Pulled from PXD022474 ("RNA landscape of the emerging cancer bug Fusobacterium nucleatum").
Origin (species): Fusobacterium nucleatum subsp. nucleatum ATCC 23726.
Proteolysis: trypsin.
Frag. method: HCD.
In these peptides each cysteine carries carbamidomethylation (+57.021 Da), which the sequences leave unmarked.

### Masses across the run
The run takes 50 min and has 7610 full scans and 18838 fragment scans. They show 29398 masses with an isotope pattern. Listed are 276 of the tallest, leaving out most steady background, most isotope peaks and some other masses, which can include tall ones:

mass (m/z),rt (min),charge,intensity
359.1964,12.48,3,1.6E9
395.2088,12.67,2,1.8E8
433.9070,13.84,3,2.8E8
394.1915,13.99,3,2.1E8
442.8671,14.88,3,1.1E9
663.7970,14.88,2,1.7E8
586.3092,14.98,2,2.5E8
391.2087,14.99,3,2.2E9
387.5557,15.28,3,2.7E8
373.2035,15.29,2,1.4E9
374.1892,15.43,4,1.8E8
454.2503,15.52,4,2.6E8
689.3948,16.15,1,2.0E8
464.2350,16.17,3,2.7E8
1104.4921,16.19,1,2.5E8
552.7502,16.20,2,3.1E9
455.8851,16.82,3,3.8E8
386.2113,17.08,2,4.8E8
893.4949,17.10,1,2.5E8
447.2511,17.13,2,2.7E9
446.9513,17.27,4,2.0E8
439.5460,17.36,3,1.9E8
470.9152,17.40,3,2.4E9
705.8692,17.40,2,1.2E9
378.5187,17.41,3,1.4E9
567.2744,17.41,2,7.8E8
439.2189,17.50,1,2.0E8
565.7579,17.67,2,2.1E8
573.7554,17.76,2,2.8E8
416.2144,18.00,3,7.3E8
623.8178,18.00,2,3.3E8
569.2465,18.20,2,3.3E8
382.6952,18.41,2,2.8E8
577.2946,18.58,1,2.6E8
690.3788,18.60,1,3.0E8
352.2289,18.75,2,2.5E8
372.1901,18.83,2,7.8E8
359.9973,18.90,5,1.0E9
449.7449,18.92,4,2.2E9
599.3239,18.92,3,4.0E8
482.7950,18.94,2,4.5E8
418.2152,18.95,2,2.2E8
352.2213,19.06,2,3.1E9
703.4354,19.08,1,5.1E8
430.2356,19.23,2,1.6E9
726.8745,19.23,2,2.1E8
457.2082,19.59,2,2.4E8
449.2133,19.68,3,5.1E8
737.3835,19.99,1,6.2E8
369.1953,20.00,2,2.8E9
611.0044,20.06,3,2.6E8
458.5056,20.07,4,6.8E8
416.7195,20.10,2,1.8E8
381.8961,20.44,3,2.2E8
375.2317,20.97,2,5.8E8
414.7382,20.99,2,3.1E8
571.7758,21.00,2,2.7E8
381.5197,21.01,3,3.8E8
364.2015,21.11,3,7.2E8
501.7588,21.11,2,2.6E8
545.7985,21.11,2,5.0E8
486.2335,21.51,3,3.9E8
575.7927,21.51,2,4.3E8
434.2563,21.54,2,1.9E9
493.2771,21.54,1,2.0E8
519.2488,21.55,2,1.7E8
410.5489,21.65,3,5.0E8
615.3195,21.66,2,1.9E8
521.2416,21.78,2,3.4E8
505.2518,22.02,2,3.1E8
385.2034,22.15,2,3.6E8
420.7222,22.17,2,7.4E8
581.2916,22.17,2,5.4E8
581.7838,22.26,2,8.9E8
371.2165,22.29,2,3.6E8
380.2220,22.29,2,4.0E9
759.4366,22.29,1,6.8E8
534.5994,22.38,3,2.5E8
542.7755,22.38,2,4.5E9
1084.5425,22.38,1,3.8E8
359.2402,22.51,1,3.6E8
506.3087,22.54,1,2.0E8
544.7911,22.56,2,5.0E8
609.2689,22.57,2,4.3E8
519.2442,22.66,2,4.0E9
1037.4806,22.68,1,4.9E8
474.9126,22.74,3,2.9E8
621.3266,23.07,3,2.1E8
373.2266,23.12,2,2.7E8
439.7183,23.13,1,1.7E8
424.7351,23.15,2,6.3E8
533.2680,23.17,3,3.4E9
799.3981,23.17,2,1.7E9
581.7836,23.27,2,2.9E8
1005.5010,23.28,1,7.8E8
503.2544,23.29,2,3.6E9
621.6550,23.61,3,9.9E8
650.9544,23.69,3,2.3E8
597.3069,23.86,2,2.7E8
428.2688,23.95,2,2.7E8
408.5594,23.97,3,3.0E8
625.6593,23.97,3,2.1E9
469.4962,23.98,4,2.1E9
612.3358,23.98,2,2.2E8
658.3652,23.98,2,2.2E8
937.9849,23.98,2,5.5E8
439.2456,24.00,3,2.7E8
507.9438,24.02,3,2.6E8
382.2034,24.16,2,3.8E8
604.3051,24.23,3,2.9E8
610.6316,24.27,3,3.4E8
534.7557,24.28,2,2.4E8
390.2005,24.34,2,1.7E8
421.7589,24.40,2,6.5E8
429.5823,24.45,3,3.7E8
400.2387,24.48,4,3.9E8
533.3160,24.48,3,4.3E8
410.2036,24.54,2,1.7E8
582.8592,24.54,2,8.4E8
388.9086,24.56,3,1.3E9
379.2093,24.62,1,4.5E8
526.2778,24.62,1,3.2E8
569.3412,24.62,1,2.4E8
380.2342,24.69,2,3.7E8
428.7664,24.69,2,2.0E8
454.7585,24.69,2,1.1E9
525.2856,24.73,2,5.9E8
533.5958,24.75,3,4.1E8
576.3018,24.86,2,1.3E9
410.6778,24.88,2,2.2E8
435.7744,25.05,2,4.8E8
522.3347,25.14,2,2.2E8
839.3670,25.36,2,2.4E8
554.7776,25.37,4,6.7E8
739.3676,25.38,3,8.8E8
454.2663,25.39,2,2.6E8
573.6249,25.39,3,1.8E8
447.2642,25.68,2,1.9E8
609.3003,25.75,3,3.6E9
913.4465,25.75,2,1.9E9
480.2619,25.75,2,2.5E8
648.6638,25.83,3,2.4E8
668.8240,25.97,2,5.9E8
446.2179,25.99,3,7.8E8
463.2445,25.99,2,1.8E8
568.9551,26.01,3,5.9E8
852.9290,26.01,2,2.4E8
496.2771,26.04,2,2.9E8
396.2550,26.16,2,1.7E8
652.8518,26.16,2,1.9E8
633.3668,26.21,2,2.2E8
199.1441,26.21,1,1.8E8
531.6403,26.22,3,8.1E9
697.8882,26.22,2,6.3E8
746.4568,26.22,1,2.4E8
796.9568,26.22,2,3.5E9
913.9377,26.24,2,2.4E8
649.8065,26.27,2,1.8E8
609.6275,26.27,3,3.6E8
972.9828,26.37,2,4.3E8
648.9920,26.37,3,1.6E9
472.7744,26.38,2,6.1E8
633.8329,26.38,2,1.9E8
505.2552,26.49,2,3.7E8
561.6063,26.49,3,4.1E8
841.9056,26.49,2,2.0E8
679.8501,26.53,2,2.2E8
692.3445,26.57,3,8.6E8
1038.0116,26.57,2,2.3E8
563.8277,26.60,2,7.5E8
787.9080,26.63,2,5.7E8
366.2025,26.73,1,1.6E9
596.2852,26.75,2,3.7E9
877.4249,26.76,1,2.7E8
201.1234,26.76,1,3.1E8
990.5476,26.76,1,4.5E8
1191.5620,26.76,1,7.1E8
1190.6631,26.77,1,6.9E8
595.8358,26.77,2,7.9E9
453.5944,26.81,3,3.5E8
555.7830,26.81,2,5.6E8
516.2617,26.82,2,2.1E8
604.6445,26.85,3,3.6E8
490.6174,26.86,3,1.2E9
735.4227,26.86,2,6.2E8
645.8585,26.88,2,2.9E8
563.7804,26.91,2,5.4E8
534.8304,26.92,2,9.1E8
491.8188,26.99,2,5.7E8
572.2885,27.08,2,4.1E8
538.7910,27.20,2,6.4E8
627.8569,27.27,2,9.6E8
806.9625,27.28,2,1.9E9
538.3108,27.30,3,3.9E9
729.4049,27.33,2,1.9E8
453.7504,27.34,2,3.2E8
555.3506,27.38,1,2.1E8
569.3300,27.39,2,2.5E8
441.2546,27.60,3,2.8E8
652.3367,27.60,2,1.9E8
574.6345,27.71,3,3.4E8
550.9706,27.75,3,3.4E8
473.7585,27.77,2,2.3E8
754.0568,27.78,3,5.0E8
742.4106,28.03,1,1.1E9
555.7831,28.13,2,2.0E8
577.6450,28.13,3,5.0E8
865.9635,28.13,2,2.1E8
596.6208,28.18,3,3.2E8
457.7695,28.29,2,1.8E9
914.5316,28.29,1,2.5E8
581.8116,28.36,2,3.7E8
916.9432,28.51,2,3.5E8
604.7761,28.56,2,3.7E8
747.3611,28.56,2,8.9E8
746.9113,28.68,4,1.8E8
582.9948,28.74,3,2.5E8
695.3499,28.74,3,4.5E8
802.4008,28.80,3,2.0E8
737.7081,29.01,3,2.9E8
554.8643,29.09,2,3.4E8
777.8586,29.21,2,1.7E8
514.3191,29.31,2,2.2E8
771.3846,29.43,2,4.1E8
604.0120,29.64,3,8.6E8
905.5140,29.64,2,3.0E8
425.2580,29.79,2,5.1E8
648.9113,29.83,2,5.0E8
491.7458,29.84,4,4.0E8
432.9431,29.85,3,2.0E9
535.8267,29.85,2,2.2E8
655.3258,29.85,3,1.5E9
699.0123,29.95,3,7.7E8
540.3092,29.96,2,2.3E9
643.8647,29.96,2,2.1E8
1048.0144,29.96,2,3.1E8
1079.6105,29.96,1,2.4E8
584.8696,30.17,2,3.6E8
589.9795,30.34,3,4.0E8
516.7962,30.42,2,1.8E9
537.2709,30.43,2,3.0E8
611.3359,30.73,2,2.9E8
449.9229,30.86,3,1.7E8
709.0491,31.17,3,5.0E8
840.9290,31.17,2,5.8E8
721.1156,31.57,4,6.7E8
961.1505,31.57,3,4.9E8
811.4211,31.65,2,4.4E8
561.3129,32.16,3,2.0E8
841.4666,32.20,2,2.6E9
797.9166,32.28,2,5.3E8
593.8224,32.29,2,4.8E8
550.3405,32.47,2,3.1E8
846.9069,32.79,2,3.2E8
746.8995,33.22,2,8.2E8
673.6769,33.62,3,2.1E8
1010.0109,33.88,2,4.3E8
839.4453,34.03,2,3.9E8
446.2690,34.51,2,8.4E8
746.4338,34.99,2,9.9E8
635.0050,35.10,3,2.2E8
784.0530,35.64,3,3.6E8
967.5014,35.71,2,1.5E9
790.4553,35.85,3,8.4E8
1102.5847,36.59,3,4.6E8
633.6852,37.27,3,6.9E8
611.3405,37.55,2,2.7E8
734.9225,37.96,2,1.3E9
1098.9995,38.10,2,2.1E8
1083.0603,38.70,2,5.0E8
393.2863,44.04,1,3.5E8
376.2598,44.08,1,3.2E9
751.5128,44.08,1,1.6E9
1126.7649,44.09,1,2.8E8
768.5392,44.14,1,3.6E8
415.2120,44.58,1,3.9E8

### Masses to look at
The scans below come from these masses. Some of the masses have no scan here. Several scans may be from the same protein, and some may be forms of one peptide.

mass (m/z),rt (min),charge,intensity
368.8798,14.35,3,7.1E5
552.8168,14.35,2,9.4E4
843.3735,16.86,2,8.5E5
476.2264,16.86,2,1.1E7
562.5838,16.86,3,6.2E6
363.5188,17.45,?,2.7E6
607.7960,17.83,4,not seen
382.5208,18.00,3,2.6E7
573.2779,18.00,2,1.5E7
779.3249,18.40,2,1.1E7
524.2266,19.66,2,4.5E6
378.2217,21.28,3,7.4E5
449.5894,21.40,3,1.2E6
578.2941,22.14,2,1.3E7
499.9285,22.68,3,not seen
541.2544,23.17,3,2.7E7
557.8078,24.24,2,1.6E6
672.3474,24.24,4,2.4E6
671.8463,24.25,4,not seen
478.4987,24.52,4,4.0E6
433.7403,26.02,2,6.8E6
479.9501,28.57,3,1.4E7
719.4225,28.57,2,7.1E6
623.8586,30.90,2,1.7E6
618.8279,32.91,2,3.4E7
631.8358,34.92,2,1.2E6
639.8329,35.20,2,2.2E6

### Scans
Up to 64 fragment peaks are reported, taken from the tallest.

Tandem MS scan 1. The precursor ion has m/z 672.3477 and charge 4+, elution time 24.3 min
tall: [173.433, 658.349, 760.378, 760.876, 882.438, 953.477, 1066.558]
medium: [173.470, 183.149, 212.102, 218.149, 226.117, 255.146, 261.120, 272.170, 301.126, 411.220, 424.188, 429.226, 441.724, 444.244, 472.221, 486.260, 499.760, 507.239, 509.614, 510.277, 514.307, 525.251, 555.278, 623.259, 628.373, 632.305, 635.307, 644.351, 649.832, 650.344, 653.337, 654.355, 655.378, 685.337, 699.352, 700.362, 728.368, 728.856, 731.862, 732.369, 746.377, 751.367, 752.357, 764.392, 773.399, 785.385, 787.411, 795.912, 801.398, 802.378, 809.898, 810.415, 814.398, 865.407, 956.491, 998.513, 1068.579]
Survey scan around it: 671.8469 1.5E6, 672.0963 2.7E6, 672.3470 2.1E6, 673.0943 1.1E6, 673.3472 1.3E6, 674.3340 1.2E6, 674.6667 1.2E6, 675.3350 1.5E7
Assigned peaks: [(882.438, "y_7"), (1066.558, "y_9"), (658.349, "b_13(2+)"), (953.477, "y_8"), (760.876, "b_15(2+) 13C"), (760.378, "b_15(2+)"), (441.724, "y_7(2+)"), (411.220, "y_3"), (785.385, "y_6"), (732.369, "b_14(2+) 13C"), (998.513, "b_20-18(2+)"), (751.367, "b_15-18(2+)"), (472.221, "int PNPY"), (649.832, "b_13-17(2+)"), (424.188, "int PYY"), (653.337, "y_5-18"), (801.398, "b_16-17(2+)"), (865.407, "y_7-17"), (685.337, "y_12(2+)"), (731.862, "b_14(2+)")]
Likeliest peptide: KISEKETGLNTGGM[Oxidation]GVIAPNPYYTK selected as M+2
Confidence: 90%

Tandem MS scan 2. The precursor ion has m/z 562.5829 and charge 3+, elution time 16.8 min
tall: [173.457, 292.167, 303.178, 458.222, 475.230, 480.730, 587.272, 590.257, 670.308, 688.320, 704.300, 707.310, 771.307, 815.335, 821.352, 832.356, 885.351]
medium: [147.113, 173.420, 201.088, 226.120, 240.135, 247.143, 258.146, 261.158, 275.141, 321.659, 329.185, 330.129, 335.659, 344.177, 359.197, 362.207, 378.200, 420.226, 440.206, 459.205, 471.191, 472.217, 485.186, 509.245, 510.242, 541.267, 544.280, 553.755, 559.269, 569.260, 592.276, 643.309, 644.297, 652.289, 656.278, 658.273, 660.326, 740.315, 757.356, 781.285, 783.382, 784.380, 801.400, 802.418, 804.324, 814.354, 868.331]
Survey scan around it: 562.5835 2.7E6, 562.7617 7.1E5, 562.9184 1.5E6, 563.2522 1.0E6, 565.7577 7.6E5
Assigned peaks: [(688.320, "b_6"), (670.308, "b_6-18"), (821.352, "y_7-64"), (885.351, "y_7"), (704.300, "b_12-18(2+)"), (587.272, "b_5"), (771.307, "y_6"), (707.310, "y_6-64"), (458.222, "b_4"), (801.400, "b_7"), (509.245, "y_4"), (592.276, "y_5-64"), (656.278, "y_5"), (261.158, "y_2"), (868.331, "y_7-17"), (362.207, "y_3"), (147.113, "y_1"), (660.326, "a_6"), (258.146, "b_2"), (330.129, "int EAE"), (240.135, "b_2-18"), (329.185, "b_3"), (784.380, "b_7-17"), (335.659, "b_6-18(2+)"), (569.260, "b_5-18"), (201.088, "int EA")]
Likeliest peptide: KEAEETLNDM[Oxidation]M[Oxidation]TNK
Confidence: 99%

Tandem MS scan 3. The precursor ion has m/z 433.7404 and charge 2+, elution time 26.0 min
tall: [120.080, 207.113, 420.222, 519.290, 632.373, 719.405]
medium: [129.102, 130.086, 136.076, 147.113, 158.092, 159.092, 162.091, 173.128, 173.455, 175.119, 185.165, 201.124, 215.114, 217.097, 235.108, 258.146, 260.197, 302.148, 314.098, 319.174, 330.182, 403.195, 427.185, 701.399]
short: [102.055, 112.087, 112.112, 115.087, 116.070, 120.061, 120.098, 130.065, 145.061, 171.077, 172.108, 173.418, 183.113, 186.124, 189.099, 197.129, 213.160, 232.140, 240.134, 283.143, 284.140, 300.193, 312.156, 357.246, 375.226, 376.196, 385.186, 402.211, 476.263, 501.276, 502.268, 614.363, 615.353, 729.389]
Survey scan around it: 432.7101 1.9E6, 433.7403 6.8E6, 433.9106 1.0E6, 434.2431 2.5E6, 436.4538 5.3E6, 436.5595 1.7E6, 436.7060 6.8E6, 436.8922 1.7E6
Assigned peaks: [(120.080, "imm. F"), (420.222, "y_4"), (519.290, "y_5"), (632.373, "y_6"), (719.405, "y_7"), (207.113, "a_2"), (235.108, "b_2"), (173.128, "int SL-28"), (217.097, "b_2-18"), (330.182, "b_3-18"), (185.165, "int LV-28"), (175.119, "y_1"), (319.174, "y_3"), (201.124, "int SL"), (403.195, "y_4-17"), (302.148, "y_3-17"), (215.114, "y_2-17"), (158.092, "y_1-17"), (701.399, "y_7-18"), (501.276, "y_5-18"), (213.160, "int LV"), (232.140, "y_2"), (502.268, "y_5-17"), (402.211, "y_4-18"), (112.087, "imm. R-17"), (145.061, "int SG"), (183.113, "int SL-18"), (615.353, "y_6-17"), (300.193, "int SLV"), (614.363, "y_6-18")]
Likeliest peptide: FSLVTSGR
Confidence: 99%

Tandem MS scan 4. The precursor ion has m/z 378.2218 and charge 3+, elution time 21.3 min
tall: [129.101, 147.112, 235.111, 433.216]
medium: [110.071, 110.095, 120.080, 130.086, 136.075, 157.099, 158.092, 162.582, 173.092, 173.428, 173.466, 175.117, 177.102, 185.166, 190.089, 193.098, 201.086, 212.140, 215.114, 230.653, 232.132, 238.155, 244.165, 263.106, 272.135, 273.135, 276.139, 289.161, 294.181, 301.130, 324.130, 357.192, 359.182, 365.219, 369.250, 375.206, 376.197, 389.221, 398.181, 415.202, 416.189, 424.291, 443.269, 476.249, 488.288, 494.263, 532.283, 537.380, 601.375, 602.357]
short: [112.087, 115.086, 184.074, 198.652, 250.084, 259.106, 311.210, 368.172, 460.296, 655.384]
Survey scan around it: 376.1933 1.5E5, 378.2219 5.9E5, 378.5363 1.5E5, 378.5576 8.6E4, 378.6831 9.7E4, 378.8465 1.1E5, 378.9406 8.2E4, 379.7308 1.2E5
Assigned peaks: [(433.216, "y_5"), (488.288, "b_4"), (532.283, "y_6"), (375.206, "b_3"), (175.117, "y_1"), (376.197, "y_4"), (289.161, "y_3"), (158.092, "y_1-17"), (276.139, "b_2"), (601.375, "b_5"), (415.202, "y_5-18"), (272.135, "y_3-17"), (416.189, "y_5-17"), (424.291, "b_4-64"), (212.140, "b_2-64"), (357.192, "b_3-18"), (215.114, "y_2-17"), (537.380, "b_5-64"), (460.296, "a_4"), (112.087, "imm. R-17"), (259.106, "int GSGG"), (311.210, "b_3-64")]
Likeliest peptide: M[Oxidation]KVLIVGSGGR
Confidence: 99%

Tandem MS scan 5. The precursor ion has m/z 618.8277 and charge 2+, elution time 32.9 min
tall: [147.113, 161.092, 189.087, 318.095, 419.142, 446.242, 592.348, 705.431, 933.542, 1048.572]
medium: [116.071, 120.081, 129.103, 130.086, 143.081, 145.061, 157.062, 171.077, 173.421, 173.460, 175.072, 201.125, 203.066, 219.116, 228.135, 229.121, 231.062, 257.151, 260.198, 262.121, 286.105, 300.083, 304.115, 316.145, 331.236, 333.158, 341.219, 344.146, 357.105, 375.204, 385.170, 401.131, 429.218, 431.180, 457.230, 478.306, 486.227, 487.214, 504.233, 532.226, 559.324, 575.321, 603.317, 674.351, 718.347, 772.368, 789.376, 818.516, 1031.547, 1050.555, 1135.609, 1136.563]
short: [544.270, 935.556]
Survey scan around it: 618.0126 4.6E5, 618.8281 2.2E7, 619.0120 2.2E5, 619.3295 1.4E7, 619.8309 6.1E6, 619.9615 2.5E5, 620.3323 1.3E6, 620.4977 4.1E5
Assigned peaks: [(161.092, "a_2"), (705.431, "y_6"), (189.087, "b_2"), (1048.572, "y_9"), (419.142, "b_4"), (592.348, "y_5"), (318.095, "int SDD"), (933.542, "y_8"), (147.113, "y_1"), (446.242, "int LNFA"), (333.158, "int NFA"), (478.306, "y_4"), (818.516, "y_7"), (331.236, "y_3"), (260.198, "y_2"), (375.204, "int LNF"), (286.105, "b_3-18"), (171.077, "b_2-18"), (344.146, "int DDI"), (262.121, "int NF"), (228.135, "int LN"), (203.066, "int SD"), (130.086, "y_1-17"), (304.115, "b_3"), (457.230, "int DDIL"), (1135.609, "y_10"), (129.103, "y_1-18"), (504.233, "a_5"), (401.131, "b_4-18"), (231.062, "int DD"), (431.180, "int SDDI"), (120.081, "imm. F"), (201.125, "int DI-28"), (300.083, "int SDD-18"), (575.321, "y_5-17"), (1031.547, "y_9-17"), (532.226, "b_5"), (341.219, "int ILN"), (175.072, "int SD-28"), (229.121, "int DI")]
Likeliest peptide: TSDDILNFAIK
Confidence: 50%
Other possibilities: TSDDILNFALK, 50%

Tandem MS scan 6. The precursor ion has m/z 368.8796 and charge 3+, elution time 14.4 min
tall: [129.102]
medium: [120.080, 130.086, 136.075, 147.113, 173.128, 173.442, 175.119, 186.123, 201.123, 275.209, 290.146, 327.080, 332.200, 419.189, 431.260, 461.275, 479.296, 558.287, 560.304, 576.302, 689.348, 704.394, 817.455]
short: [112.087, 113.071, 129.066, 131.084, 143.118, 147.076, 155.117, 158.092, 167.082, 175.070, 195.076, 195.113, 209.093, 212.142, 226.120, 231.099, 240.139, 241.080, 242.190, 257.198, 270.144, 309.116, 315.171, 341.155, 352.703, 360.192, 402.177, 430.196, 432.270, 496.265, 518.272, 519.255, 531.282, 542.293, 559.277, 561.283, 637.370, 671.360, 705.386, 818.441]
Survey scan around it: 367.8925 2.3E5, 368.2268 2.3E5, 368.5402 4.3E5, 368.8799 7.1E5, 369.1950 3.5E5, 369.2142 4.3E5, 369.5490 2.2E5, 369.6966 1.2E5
Assigned peaks: [(129.102, "y_1-18"), (147.113, "y_1"), (130.086, "y_1-17"), (173.128, "a_2"), (576.302, "y_5"), (275.209, "y_2"), (704.394, "y_6"), (461.275, "y_4"), (201.123, "b_2"), (558.287, "y_5-18"), (559.277, "y_5-17"), (257.198, "y_2-18"), (430.196, "int KDGE"), (352.703, "y_6(2+)"), (270.144, "b_3-18")]
Likeliest peptide: LSSLKDGEKK
Confidence: 95%

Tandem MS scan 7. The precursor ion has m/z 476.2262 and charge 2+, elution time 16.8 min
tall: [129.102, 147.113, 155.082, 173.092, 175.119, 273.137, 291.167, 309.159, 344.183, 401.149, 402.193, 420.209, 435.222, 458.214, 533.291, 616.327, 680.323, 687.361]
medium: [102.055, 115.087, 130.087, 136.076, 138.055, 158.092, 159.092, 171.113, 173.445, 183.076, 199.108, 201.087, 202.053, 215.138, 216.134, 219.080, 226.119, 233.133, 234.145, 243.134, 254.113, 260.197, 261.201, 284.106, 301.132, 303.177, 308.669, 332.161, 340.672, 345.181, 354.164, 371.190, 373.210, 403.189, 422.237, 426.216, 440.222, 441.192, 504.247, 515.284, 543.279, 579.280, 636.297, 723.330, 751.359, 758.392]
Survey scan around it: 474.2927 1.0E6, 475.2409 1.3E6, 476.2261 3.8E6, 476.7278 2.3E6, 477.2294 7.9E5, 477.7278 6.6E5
Assigned peaks: [(533.291, "y_5"), (291.167, "y_3"), (420.209, "y_4"), (173.092, "a_2"), (129.102, "y_1-18"), (147.113, "y_1"), (401.149, "b_4-18"), (402.193, "y_4-18"), (616.327, "y_6-64"), (680.323, "y_6"), (183.076, "b_2-18"), (308.669, "y_6-64(2+)"), (751.359, "y_7"), (130.087, "y_1-17"), (234.145, "y_2"), (219.080, "int AM[Oxidation]"), (102.055, "a_1"), (201.087, "b_2"), (254.113, "b_3-18"), (215.138, "int LE-28"), (216.134, "y_2-18"), (403.189, "y_4-17"), (340.672, "y_6(2+)"), (243.134, "int LE"), (515.284, "y_5-18"), (332.161, "int AM[Oxidation]L")]
Likeliest peptide: EAAM[Oxidation]LEGSK
Confidence: 99%

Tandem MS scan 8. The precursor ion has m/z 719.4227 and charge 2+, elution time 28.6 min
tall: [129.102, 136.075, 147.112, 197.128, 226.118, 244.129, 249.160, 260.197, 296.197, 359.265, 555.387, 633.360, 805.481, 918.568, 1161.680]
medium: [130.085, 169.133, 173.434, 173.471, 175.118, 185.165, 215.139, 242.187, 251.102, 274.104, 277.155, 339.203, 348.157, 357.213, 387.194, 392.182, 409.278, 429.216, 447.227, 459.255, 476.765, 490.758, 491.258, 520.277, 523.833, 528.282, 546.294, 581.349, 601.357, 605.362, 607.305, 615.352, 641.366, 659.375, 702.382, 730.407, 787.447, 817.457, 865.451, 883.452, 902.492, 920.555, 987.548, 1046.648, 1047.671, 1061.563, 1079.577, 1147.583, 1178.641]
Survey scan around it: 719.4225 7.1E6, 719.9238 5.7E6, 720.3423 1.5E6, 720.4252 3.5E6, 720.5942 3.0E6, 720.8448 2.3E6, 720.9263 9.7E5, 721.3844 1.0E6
Assigned peaks: [(136.075, "imm. Y"), (249.160, "a_2"), (129.102, "y_1-18"), (805.481, "y_7"), (555.387, "y_5"), (244.129, "int DK"), (147.112, "y_1"), (260.197, "y_2"), (918.568, "y_8"), (633.360, "b_5"), (296.197, "int PVV"), (1161.680, "y_10"), (359.265, "y_3"), (197.128, "int PV"), (277.155, "b_2"), (392.182, "b_3"), (883.452, "b_7"), (130.085, "y_1-17"), (1079.577, "b_9"), (520.277, "b_4"), (357.213, "int LDK"), (615.352, "b_5-18"), (865.451, "b_7-18"), (447.227, "int SYPV"), (1178.641, "b_10"), (409.278, "int PVVI"), (491.258, "b_8(2+) 13C"), (251.102, "int SY"), (490.758, "b_8(2+)"), (242.187, "y_2-18"), (169.133, "int PV-28"), (523.833, "y_9(2+)"), (1061.563, "b_9-18"), (605.362, "a_5"), (348.157, "int SYP"), (581.349, "y_10(2+)"), (702.382, "b_6-18")]
Likeliest peptide: YLDKISYPVVIK
Confidence: 99%

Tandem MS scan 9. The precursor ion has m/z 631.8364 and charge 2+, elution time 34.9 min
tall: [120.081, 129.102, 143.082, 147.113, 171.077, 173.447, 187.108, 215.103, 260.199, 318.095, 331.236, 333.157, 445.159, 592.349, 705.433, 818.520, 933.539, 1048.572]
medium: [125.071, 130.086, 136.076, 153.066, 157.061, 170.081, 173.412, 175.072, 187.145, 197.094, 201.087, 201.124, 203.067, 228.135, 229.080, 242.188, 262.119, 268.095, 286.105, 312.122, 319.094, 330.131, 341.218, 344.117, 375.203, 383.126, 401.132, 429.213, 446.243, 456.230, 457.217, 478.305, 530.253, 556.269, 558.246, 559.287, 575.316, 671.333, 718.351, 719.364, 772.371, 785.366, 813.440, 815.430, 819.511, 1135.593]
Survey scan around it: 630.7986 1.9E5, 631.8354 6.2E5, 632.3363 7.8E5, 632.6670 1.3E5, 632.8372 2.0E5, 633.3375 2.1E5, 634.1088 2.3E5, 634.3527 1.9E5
Assigned peaks: [(705.433, "y_6"), (445.159, "b_4"), (187.108, "a_2"), (215.103, "b_2"), (592.349, "y_5"), (318.095, "int SDD"), (933.539, "y_8"), (1048.572, "y_9"), (147.113, "y_1"), (818.520, "y_7"), (260.199, "y_2"), (333.157, "int NFA"), (129.102, "y_1-18"), (331.236, "y_3"), (120.081, "imm. F"), (478.305, "y_4"), (330.131, "b_3"), (558.246, "b_5"), (446.243, "int LNFA"), (130.086, "y_1-17"), (203.067, "int SD"), (375.203, "int LNF"), (262.119, "int NF"), (1135.593, "y_10"), (312.122, "b_3-18"), (228.135, "int LN"), (671.333, "b_6"), (197.094, "b_2-18"), (785.366, "b_7"), (575.316, "y_5-17"), (242.188, "y_2-18"), (341.218, "int ILN"), (175.072, "int SD-28")]
Likeliest peptide: [Delta:H(2)C(2)]-TSDDILNFAIK
Confidence: 60%
Other possibilities: [Delta:H(2)C(2)]-TSDDILNFALK, 25%

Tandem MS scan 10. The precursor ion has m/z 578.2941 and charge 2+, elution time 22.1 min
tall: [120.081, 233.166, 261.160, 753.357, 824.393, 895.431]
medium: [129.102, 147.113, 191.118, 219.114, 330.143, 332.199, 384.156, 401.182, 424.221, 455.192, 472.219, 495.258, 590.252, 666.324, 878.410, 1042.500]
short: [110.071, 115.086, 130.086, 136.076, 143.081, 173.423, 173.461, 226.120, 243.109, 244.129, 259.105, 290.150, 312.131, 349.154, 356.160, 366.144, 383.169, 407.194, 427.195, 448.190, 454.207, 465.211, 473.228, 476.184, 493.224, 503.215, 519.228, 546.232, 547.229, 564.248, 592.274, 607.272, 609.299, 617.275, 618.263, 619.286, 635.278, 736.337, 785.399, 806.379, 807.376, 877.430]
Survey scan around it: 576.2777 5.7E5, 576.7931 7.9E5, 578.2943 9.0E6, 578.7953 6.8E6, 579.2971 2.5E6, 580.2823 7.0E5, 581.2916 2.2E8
Assigned peaks: [(233.166, "a_2"), (261.160, "b_2"), (895.431, "b_9"), (120.081, "imm. F"), (753.357, "y_7"), (824.393, "y_8"), (424.221, "y_3"), (332.199, "b_3"), (1042.500, "y_10"), (666.324, "y_6"), (219.114, "int FA"), (129.102, "y_1-18"), (495.258, "y_4"), (330.143, "int ASGN"), (191.118, "int FA-28"), (147.113, "y_1"), (878.410, "b_9-17"), (609.299, "y_5"), (136.076, "imm. Y"), (259.105, "int SGN"), (290.150, "int FAA"), (244.129, "y_2-17"), (877.430, "b_9-18"), (243.109, "int GNA"), (143.081, "int AA"), (407.194, "y_3-17"), (349.154, "int NAY"), (806.379, "y_8-18"), (115.086, "int AA-28"), (130.086, "y_1-17"), (592.274, "y_5-17")]
Likeliest peptide: IFAASGNAYNK
Confidence: 99%

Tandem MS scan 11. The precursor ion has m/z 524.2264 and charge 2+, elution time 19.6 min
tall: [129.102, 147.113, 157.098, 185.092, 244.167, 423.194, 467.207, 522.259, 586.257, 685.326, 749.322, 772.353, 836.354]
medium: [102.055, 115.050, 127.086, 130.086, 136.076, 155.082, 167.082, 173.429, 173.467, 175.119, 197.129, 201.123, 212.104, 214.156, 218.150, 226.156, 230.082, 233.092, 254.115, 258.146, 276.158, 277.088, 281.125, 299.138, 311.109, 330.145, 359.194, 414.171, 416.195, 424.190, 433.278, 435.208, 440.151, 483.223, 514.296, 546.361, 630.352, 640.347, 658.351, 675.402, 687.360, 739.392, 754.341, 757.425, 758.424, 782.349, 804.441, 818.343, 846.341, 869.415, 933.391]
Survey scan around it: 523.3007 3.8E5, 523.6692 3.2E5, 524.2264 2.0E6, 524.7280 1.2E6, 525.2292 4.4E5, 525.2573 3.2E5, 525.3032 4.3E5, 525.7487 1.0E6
Assigned peaks: [(836.354, "y_6"), (772.353, "y_6-64"), (749.322, "y_5"), (586.257, "y_4"), (467.207, "y_7(2+)"), (129.102, "y_1-18"), (685.326, "y_5-64"), (147.113, "y_1"), (423.194, "y_3"), (522.259, "y_4-64"), (435.208, "y_7-64(2+)"), (130.086, "y_1-17"), (136.076, "imm. Y"), (359.194, "y_3-64"), (276.158, "y_2"), (258.146, "y_2-18"), (115.050, "b_2"), (281.125, "b_4-18"), (299.138, "b_4"), (212.104, "b_3"), (869.415, "y_7-64"), (818.343, "y_6-18"), (102.055, "imm. E"), (414.171, "int SYY"), (440.151, "int YM[Oxidation]E")]
Likeliest peptide: GGPSYYM[Oxidation]EK
Confidence: 99%

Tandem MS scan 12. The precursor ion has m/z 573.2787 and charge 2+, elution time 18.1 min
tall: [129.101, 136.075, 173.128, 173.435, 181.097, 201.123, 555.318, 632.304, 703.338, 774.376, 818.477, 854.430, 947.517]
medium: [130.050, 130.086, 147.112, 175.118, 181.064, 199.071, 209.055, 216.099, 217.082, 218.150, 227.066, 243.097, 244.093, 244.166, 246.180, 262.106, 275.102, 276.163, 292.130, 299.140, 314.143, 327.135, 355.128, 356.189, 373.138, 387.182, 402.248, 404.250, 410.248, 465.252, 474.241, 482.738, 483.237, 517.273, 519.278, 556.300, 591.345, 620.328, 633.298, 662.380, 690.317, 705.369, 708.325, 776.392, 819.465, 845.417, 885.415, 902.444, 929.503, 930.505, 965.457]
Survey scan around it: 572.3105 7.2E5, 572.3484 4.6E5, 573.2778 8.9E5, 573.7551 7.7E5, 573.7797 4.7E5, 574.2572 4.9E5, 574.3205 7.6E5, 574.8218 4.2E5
Assigned peaks: [(136.075, "imm. Y"), (854.430, "y_7"), (129.101, "y_1-18"), (147.112, "y_1"), (292.130, "b_2"), (965.457, "y_8-17"), (130.086, "y_1-17"), (483.237, "y_8-17(2+)"), (275.102, "b_2-17"), (404.250, "y_3"), (620.328, "y_5"), (482.738, "y_8-18(2+)"), (519.278, "y_4")]
Likeliest peptide: YQSFTDKEK
Confidence: 85%
Other possibilities: something else, 15%

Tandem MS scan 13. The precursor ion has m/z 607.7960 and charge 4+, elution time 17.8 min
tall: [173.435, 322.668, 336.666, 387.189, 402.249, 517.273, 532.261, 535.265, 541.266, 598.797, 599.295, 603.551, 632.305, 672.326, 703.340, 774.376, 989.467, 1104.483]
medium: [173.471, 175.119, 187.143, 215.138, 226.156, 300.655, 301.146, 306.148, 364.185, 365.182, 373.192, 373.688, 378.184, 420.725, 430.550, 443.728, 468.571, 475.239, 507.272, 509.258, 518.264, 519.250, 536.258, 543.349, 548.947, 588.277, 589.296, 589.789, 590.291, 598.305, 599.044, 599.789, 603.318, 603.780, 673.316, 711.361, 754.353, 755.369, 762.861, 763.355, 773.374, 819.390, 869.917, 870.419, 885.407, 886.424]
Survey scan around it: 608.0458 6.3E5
Assigned peaks: no assignments
Likeliest peptide: no confident match

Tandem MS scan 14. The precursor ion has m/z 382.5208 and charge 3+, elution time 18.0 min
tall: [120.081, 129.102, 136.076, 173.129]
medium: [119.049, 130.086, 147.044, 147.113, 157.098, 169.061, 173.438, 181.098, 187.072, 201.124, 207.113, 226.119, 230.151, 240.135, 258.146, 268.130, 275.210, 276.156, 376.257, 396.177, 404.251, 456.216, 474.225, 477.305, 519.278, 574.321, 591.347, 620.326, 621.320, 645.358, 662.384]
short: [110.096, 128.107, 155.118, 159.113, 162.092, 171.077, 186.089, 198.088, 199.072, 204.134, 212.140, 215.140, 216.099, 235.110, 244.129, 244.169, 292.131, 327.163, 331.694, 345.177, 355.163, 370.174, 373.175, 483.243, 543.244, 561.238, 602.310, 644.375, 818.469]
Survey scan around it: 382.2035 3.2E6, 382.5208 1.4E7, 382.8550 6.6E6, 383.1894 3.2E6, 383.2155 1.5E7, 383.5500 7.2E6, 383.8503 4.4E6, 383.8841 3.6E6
Same neutral mass as scan 12, in a different charge state and at about the same time. Shared peaks include scan 12's b_2, y_1, y_3, y_4 and y_5.
Assigned peaks: [(136.076, "imm. Y"), (129.102, "y_1-18"), (120.081, "imm. F"), (147.113, "y_1"), (130.086, "y_1-17"), (620.326, "y_5"), (258.146, "y_2-18"), (404.251, "y_3"), (519.278, "y_4"), (276.156, "y_2"), (345.177, "int TDK"), (373.175, "int DKE"), (602.310, "y_5-18"), (292.131, "b_2"), (355.163, "int DKE-18")]
Likeliest peptide: YQSFTDKEK
Confidence: 95%

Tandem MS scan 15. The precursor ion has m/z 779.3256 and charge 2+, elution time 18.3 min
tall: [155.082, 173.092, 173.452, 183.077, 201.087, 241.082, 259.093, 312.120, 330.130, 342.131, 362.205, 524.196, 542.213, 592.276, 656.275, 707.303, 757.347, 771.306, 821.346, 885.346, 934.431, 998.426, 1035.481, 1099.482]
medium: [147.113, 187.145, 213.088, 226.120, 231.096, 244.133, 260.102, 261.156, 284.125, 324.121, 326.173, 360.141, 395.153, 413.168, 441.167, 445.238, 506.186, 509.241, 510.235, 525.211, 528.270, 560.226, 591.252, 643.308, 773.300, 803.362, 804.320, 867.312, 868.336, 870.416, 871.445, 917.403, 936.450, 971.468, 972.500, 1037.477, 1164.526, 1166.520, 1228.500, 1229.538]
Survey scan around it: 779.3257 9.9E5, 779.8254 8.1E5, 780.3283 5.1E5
Against scan 2, the neutral mass is about 128.09 Da lighter. Recurring here: that scan's y_1, y_2, y_3, y_4, y_5, y_6 and y_7. Moved by the same mass: that scan's b_4 to 330.130 (b_3 here), b_6 to 560.226 (b_5 here).
Assigned peaks: [(821.346, "y_7-64"), (201.087, "b_2"), (885.346, "y_7"), (173.092, "a_2"), (183.077, "b_2-18"), (241.082, "int EE-18"), (259.093, "int EE"), (312.120, "b_3-18"), (934.431, "y_8-64"), (1035.481, "y_9-64"), (342.131, "int EET-18"), (330.130, "b_3"), (998.426, "y_8"), (707.303, "y_6-64"), (771.306, "y_6"), (656.275, "y_5"), (1099.482, "y_9"), (542.213, "b_5-18"), (592.276, "y_5-64"), (362.205, "y_3"), (261.156, "y_2"), (213.088, "int ET-18"), (1164.526, "y_10-64"), (509.241, "y_4"), (231.096, "int ET"), (147.113, "y_1"), (441.167, "b_4-18"), (360.141, "int EET"), (1228.500, "y_10"), (560.226, "b_5"), (244.133, "y_2-17")]
Likeliest peptide: EAEETLNDM[Oxidation]M[Oxidation]TNK
Confidence: 99%

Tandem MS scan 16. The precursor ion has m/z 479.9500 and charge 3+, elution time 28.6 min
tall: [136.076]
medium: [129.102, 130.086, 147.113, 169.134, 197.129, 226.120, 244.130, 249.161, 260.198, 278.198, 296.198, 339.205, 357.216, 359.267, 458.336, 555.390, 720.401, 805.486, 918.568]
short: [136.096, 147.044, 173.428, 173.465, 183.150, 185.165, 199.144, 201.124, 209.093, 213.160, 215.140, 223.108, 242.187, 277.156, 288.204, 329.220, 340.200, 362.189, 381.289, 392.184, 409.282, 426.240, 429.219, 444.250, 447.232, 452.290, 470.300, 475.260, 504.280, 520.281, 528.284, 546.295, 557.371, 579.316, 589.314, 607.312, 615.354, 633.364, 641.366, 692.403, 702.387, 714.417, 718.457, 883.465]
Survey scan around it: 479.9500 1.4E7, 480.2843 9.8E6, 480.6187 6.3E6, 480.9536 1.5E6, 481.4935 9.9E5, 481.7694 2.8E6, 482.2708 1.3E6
The same neutral mass as scan 8, in a different charge state and at about the same time. The peaks in common include that scan's b_5, b_7, y_1, y_2, y_3, y_5, y_7 and y_8.
Assigned peaks: [(136.076, "imm. Y"), (296.198, "int PVV"), (129.102, "y_1-18"), (555.390, "y_5"), (249.161, "a_2"), (197.129, "int PV"), (260.198, "y_2"), (147.113, "y_1"), (805.486, "y_7"), (359.267, "y_3"), (244.130, "int DK"), (278.198, "y_5(2+)"), (169.134, "int PV-28"), (458.336, "y_4"), (918.568, "y_8"), (720.401, "b_6"), (130.086, "y_1-17"), (357.216, "int LDK"), (277.156, "b_2"), (409.282, "int PVVI"), (615.354, "b_5-18"), (185.165, "int VI-28"), (470.300, "int LDKI"), (702.387, "b_6-18"), (718.457, "y_6"), (392.184, "b_3"), (633.364, "b_5"), (444.250, "int DKIS"), (242.187, "y_2-18"), (883.465, "b_7"), (520.281, "b_4"), (199.144, "int VV"), (329.220, "int KIS"), (692.403, "a_6"), (201.124, "int IS"), (213.160, "int VI")]
Likeliest peptide: YLDKISYPVVIK
Confidence: 99%

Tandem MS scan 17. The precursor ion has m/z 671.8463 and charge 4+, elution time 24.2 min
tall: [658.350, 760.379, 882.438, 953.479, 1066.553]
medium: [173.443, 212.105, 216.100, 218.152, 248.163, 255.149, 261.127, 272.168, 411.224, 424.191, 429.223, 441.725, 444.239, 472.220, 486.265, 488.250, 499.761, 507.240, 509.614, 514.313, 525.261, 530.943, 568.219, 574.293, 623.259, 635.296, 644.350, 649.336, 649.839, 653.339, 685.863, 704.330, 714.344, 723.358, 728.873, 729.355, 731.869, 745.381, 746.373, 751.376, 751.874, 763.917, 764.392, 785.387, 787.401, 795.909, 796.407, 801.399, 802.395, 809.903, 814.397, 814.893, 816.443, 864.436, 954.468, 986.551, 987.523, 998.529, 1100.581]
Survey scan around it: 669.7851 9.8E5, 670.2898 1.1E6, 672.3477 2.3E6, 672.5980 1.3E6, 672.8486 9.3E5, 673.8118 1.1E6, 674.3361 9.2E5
Assigned peaks: [(882.438, "y_7"), (760.379, "b_15(2+)"), (658.350, "b_13(2+)"), (1066.553, "y_9"), (953.479, "y_8"), (441.725, "y_7(2+)"), (212.105, "int PN"), (411.224, "y_3"), (751.874, "b_15-17(2+)"), (785.387, "y_6"), (809.903, "b_16(2+)"), (649.839, "b_13-17(2+)"), (731.869, "b_14(2+)"), (261.127, "int PY"), (649.336, "b_13-18(2+)"), (424.191, "int PYY"), (488.250, "b_14(3+)"), (574.293, "y_4"), (723.358, "b_14-17(2+)"), (816.443, "b_7"), (653.339, "y_5-18"), (986.551, "b_9"), (864.436, "y_7-18"), (525.261, "y_9-17(2+)"), (998.529, "b_20-18(2+)"), (751.376, "b_15-18(2+)"), (801.399, "b_16-17(2+)"), (1100.581, "b_10"), (248.163, "y_2"), (216.100, "int NT"), (472.220, "int PNPY")]
Likeliest peptide: KISEKETGLNTGGM[Oxidation]GVIAPNPYYTK
Confidence: 99%

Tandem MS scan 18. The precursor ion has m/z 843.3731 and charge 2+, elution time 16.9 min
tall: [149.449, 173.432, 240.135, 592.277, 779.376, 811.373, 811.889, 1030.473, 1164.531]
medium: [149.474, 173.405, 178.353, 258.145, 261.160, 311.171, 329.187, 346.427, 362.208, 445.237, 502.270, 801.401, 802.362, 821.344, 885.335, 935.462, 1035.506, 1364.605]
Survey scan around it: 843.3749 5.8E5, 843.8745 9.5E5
The same neutral mass as scan 2, in a different charge state and at about the same time. The peaks in common include scan 2's b_2, b_3, b_7, y_2, y_3 and y_7.
Assigned peaks: [(811.373, "p-64(2+)"), (240.135, "b_2-18"), (1030.473, "b_9"), (592.277, "y_5-64"), (1164.531, "y_10-64"), (362.208, "y_3"), (821.344, "y_7-64"), (1364.605, "y_12-64"), (801.401, "b_7"), (329.187, "b_3"), (885.335, "y_7"), (261.160, "y_2"), (258.145, "b_2"), (311.171, "b_3-18")]
Likeliest peptide: KEAEETLNDM[Oxidation]M[Oxidation]TNK
Confidence: 90%

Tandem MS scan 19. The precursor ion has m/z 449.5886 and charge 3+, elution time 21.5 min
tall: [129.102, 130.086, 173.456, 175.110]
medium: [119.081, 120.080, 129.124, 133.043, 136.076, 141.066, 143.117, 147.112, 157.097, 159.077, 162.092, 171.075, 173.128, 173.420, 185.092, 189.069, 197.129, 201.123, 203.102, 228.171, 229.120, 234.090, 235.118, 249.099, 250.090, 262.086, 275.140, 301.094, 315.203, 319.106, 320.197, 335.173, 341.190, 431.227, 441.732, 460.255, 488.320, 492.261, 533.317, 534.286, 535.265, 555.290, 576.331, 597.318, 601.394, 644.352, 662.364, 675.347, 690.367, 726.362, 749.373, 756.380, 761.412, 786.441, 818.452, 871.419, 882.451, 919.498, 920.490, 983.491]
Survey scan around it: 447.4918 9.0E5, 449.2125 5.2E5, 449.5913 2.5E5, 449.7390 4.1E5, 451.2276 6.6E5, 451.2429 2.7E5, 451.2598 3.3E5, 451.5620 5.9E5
Assigned peaks: no assignments
Likeliest peptide: not identified

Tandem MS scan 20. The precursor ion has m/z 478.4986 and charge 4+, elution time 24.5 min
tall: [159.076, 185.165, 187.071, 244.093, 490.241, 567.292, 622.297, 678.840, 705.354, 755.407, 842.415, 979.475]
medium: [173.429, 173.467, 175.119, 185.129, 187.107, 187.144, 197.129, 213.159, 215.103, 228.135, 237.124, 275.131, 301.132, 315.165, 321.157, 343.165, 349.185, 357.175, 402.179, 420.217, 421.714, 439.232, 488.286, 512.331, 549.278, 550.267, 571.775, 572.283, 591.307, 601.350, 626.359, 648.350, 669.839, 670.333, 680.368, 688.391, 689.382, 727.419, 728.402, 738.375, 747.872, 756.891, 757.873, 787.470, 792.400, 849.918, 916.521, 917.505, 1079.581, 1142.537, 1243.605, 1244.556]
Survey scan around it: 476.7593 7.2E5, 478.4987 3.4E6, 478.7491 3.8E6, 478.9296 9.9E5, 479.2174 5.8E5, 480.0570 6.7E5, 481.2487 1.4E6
Assigned peaks: [(842.415, "y_7"), (185.165, "a_2"), (244.093, "int DAG"), (490.241, "y_8(2+)"), (705.354, "y_6"), (678.840, "y_11(2+)"), (159.076, "int DA-28"), (622.297, "y_10(2+)"), (187.071, "int DA"), (979.475, "y_8"), (756.891, "y_13(2+)"), (591.307, "y_5"), (571.775, "y_9(2+)"), (349.185, "y_3"), (421.714, "y_7(2+)"), (175.119, "y_1"), (343.165, "int VDAG"), (213.159, "b_2"), (402.179, "int TYH"), (1142.537, "y_9"), (670.333, "y_11-17(2+)"), (301.132, "int YH"), (215.103, "int VD"), (792.400, "y_14(2+)"), (747.872, "y_13-18(2+)"), (669.839, "y_11-18(2+)"), (849.918, "y_15(2+)"), (187.107, "int VD-28")]
Likeliest peptide: LVDAGVLTYHHNLESSR
Confidence: 99%
Further peaks fit a co-eluting peptide: VAGKYEVSLNNIK, charge 3, m/z 478.94; its peaks: b_3 228.135, y_4 488.286, y_7 787.470, y_9 1079.581

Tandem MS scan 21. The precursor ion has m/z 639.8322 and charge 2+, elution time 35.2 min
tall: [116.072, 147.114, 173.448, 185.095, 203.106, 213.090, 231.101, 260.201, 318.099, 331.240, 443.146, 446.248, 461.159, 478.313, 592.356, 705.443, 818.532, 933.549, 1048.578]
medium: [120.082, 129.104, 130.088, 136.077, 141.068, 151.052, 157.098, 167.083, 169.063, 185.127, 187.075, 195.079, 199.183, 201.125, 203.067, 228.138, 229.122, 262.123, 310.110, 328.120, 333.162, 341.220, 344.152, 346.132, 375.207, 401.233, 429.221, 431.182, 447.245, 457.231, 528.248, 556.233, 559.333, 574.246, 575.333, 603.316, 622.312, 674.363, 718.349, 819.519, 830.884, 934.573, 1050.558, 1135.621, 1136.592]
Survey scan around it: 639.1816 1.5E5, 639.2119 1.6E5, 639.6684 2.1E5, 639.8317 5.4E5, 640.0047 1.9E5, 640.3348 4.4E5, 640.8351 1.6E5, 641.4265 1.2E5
Assigned peaks: [(705.443, "y_6"), (213.090, "b_2-18"), (116.072, "a_1"), (461.159, "b_4"), (1048.578, "y_9"), (592.356, "y_5"), (203.106, "a_2"), (443.146, "b_4-18"), (933.549, "y_8"), (147.114, "y_1"), (818.532, "y_7"), (446.248, "int LNFA"), (331.240, "y_3"), (478.313, "y_4"), (231.101, "b_2"), (260.201, "y_2"), (318.099, "int SDD"), (333.162, "int NFA"), (375.207, "int LNF"), (129.104, "y_1-18"), (201.125, "int DI-28"), (344.152, "int DDI"), (120.082, "imm. F"), (328.120, "b_3-18"), (1135.621, "y_10"), (262.123, "int NF"), (228.138, "int LN"), (130.088, "y_1-17"), (346.132, "b_3"), (574.246, "b_5"), (229.122, "int DI"), (575.333, "y_5-17"), (556.233, "b_5-18"), (431.182, "int SDDI")]
Likeliest peptide: [Acetyl]-TSDDILNFAIK
Confidence: 60%
Other possibilities: [Acetyl]-TSDDILNFALK, 25%; something else, 15%

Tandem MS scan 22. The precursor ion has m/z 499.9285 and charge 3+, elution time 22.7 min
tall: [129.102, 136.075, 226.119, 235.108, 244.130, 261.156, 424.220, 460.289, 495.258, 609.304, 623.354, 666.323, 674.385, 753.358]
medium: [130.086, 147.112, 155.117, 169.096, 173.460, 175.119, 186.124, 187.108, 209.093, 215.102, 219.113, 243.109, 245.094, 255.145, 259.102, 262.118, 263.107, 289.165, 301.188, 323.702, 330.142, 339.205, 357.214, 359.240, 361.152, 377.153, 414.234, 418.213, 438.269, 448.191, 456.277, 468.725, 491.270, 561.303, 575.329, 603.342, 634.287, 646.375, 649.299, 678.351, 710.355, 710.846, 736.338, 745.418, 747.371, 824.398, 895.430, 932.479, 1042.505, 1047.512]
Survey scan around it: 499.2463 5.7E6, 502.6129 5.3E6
Relative to scan 10, this peptide measures about 342.19 Da heavier. The peaks in common include scan 10's y_1, y_3, y_4, y_5, y_6, y_7, y_8 and y_10. Shifted by that mass: that scan's b_2 to 603.342 (b_5 here), b_3 to 674.385 (b_6 here).
Assigned peaks: [(129.102, "y_1-18"), (753.358, "y_7"), (261.156, "y_2"), (666.323, "y_6"), (424.220, "y_3"), (244.130, "y_2-17"), (235.108, "int AY"), (136.075, "imm. Y"), (495.258, "y_4"), (674.385, "b_6"), (609.304, "y_5"), (147.112, "y_1"), (824.398, "y_8"), (330.142, "int ASGN"), (215.102, "b_2"), (649.299, "y_6-17"), (456.277, "b_4"), (357.214, "int DKI"), (187.108, "a_2"), (438.269, "b_4-18"), (243.109, "int GNA"), (895.430, "y_9"), (1042.505, "y_10"), (603.342, "b_5"), (736.338, "y_7-17"), (745.418, "b_7"), (130.086, "y_1-17"), (219.113, "int FA")]
Likeliest peptide: VDKIFAASGNAYNK
Confidence: 99%

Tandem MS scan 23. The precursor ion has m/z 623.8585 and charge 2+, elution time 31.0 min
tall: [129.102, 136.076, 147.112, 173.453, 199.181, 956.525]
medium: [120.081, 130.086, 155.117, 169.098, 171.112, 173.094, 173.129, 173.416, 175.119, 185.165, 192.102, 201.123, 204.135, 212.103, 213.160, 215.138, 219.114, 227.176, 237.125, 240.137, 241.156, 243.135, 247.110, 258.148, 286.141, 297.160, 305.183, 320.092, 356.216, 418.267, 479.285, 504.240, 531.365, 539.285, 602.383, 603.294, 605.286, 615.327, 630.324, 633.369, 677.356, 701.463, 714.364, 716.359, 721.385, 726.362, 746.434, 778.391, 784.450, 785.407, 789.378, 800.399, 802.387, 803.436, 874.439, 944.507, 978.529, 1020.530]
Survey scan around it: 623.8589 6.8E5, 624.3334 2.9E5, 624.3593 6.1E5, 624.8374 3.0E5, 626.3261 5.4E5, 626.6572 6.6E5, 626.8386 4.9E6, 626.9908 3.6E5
Assigned peaks: [(199.181, "a_2"), (129.102, "y_1-18"), (147.112, "y_1"), (1020.530, "y_10"), (227.176, "b_2"), (305.183, "y_3"), (602.383, "y_6"), (130.086, "y_1-17"), (204.135, "y_2"), (418.267, "y_4"), (320.092, "int GDM[Oxidation]"), (701.463, "y_7"), (716.359, "b_7"), (286.141, "int LGD")]
Likeliest peptide: LLGDM[Oxidation]VALITGK
Confidence: 99%

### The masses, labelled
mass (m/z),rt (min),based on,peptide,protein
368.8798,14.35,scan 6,LSSLKDGEKK,Alanine:cation symporter family protein (A0A323U7V2)
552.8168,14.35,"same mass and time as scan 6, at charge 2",LSSLKDGEKK,Alanine:cation symporter family protein (A0A323U7V2)
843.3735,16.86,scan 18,KEAEETLNDM[Oxidation]M[Oxidation]TNK,purD
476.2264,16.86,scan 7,EAAM[Oxidation]LEGSK,purD
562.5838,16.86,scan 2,KEAEETLNDM[Oxidation]M[Oxidation]TNK,purD
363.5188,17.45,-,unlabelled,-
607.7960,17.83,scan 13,unlabelled,-
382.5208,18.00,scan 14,YQSFTDKEK,a variant or close relative of purD
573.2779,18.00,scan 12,YQSFTDKEK,a variant or close relative of purD
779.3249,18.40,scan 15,EAEETLNDM[Oxidation]M[Oxidation]TNK,purD
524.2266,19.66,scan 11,GGPSYYM[Oxidation]EK,Alanine:cation symporter family protein (A0A323U7V2)
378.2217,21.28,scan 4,M[Oxidation]KVLIVGSGGR,purD
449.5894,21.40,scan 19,unlabelled,-
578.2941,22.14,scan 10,IFAASGNAYNK,purD
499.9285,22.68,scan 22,VDKIFAASGNAYNK,purD
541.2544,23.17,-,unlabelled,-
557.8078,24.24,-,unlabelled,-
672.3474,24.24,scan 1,KISEKETGLNTGGM[Oxidation]GVIAPNPYYTK selected as M+2,purD
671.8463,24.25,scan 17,KISEKETGLNTGGM[Oxidation]GVIAPNPYYTK,purD
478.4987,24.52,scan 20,LVDAGVLTYHHNLESSR,bioB
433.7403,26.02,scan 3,FSLVTSGR,bioB
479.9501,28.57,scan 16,YLDKISYPVVIK,purD
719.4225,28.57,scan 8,YLDKISYPVVIK,purD
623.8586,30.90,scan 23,LLGDM[Oxidation]VALITGK,Alanine:cation symporter family protein (A0A323U7V2)
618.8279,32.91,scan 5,TSDDILNFAIK (I or L uncertain),purD
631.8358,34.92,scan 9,[Delta:H(2)C(2)]-TSDDILNFAIK (I or L uncertain),purD
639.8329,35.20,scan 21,[Acetyl]-TSDDILNFAIK (I or L uncertain),purD

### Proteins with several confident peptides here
- Scans 1, 2, 4, 5, 7, 8, 9, 10, 12, 14, 15, 16, 17, 18, 21 and 22: 10 peptides of Phosphoribosylamine--glycine ligase (purD, Q8REV7) or of its close relatives.
- Scans 3 and 20: 2 peptides of Biotin synthase (bioB, Q8REU0). These scans cover residues 144-151 and 194-210 of its 360 residues.
- Scans 6, 11 and 23: 3 peptides of Alanine:cation symporter family protein (DNF10_10105, A0A323U7V2). These scans cover residues 42-63 and 137-145 of its 471 residues.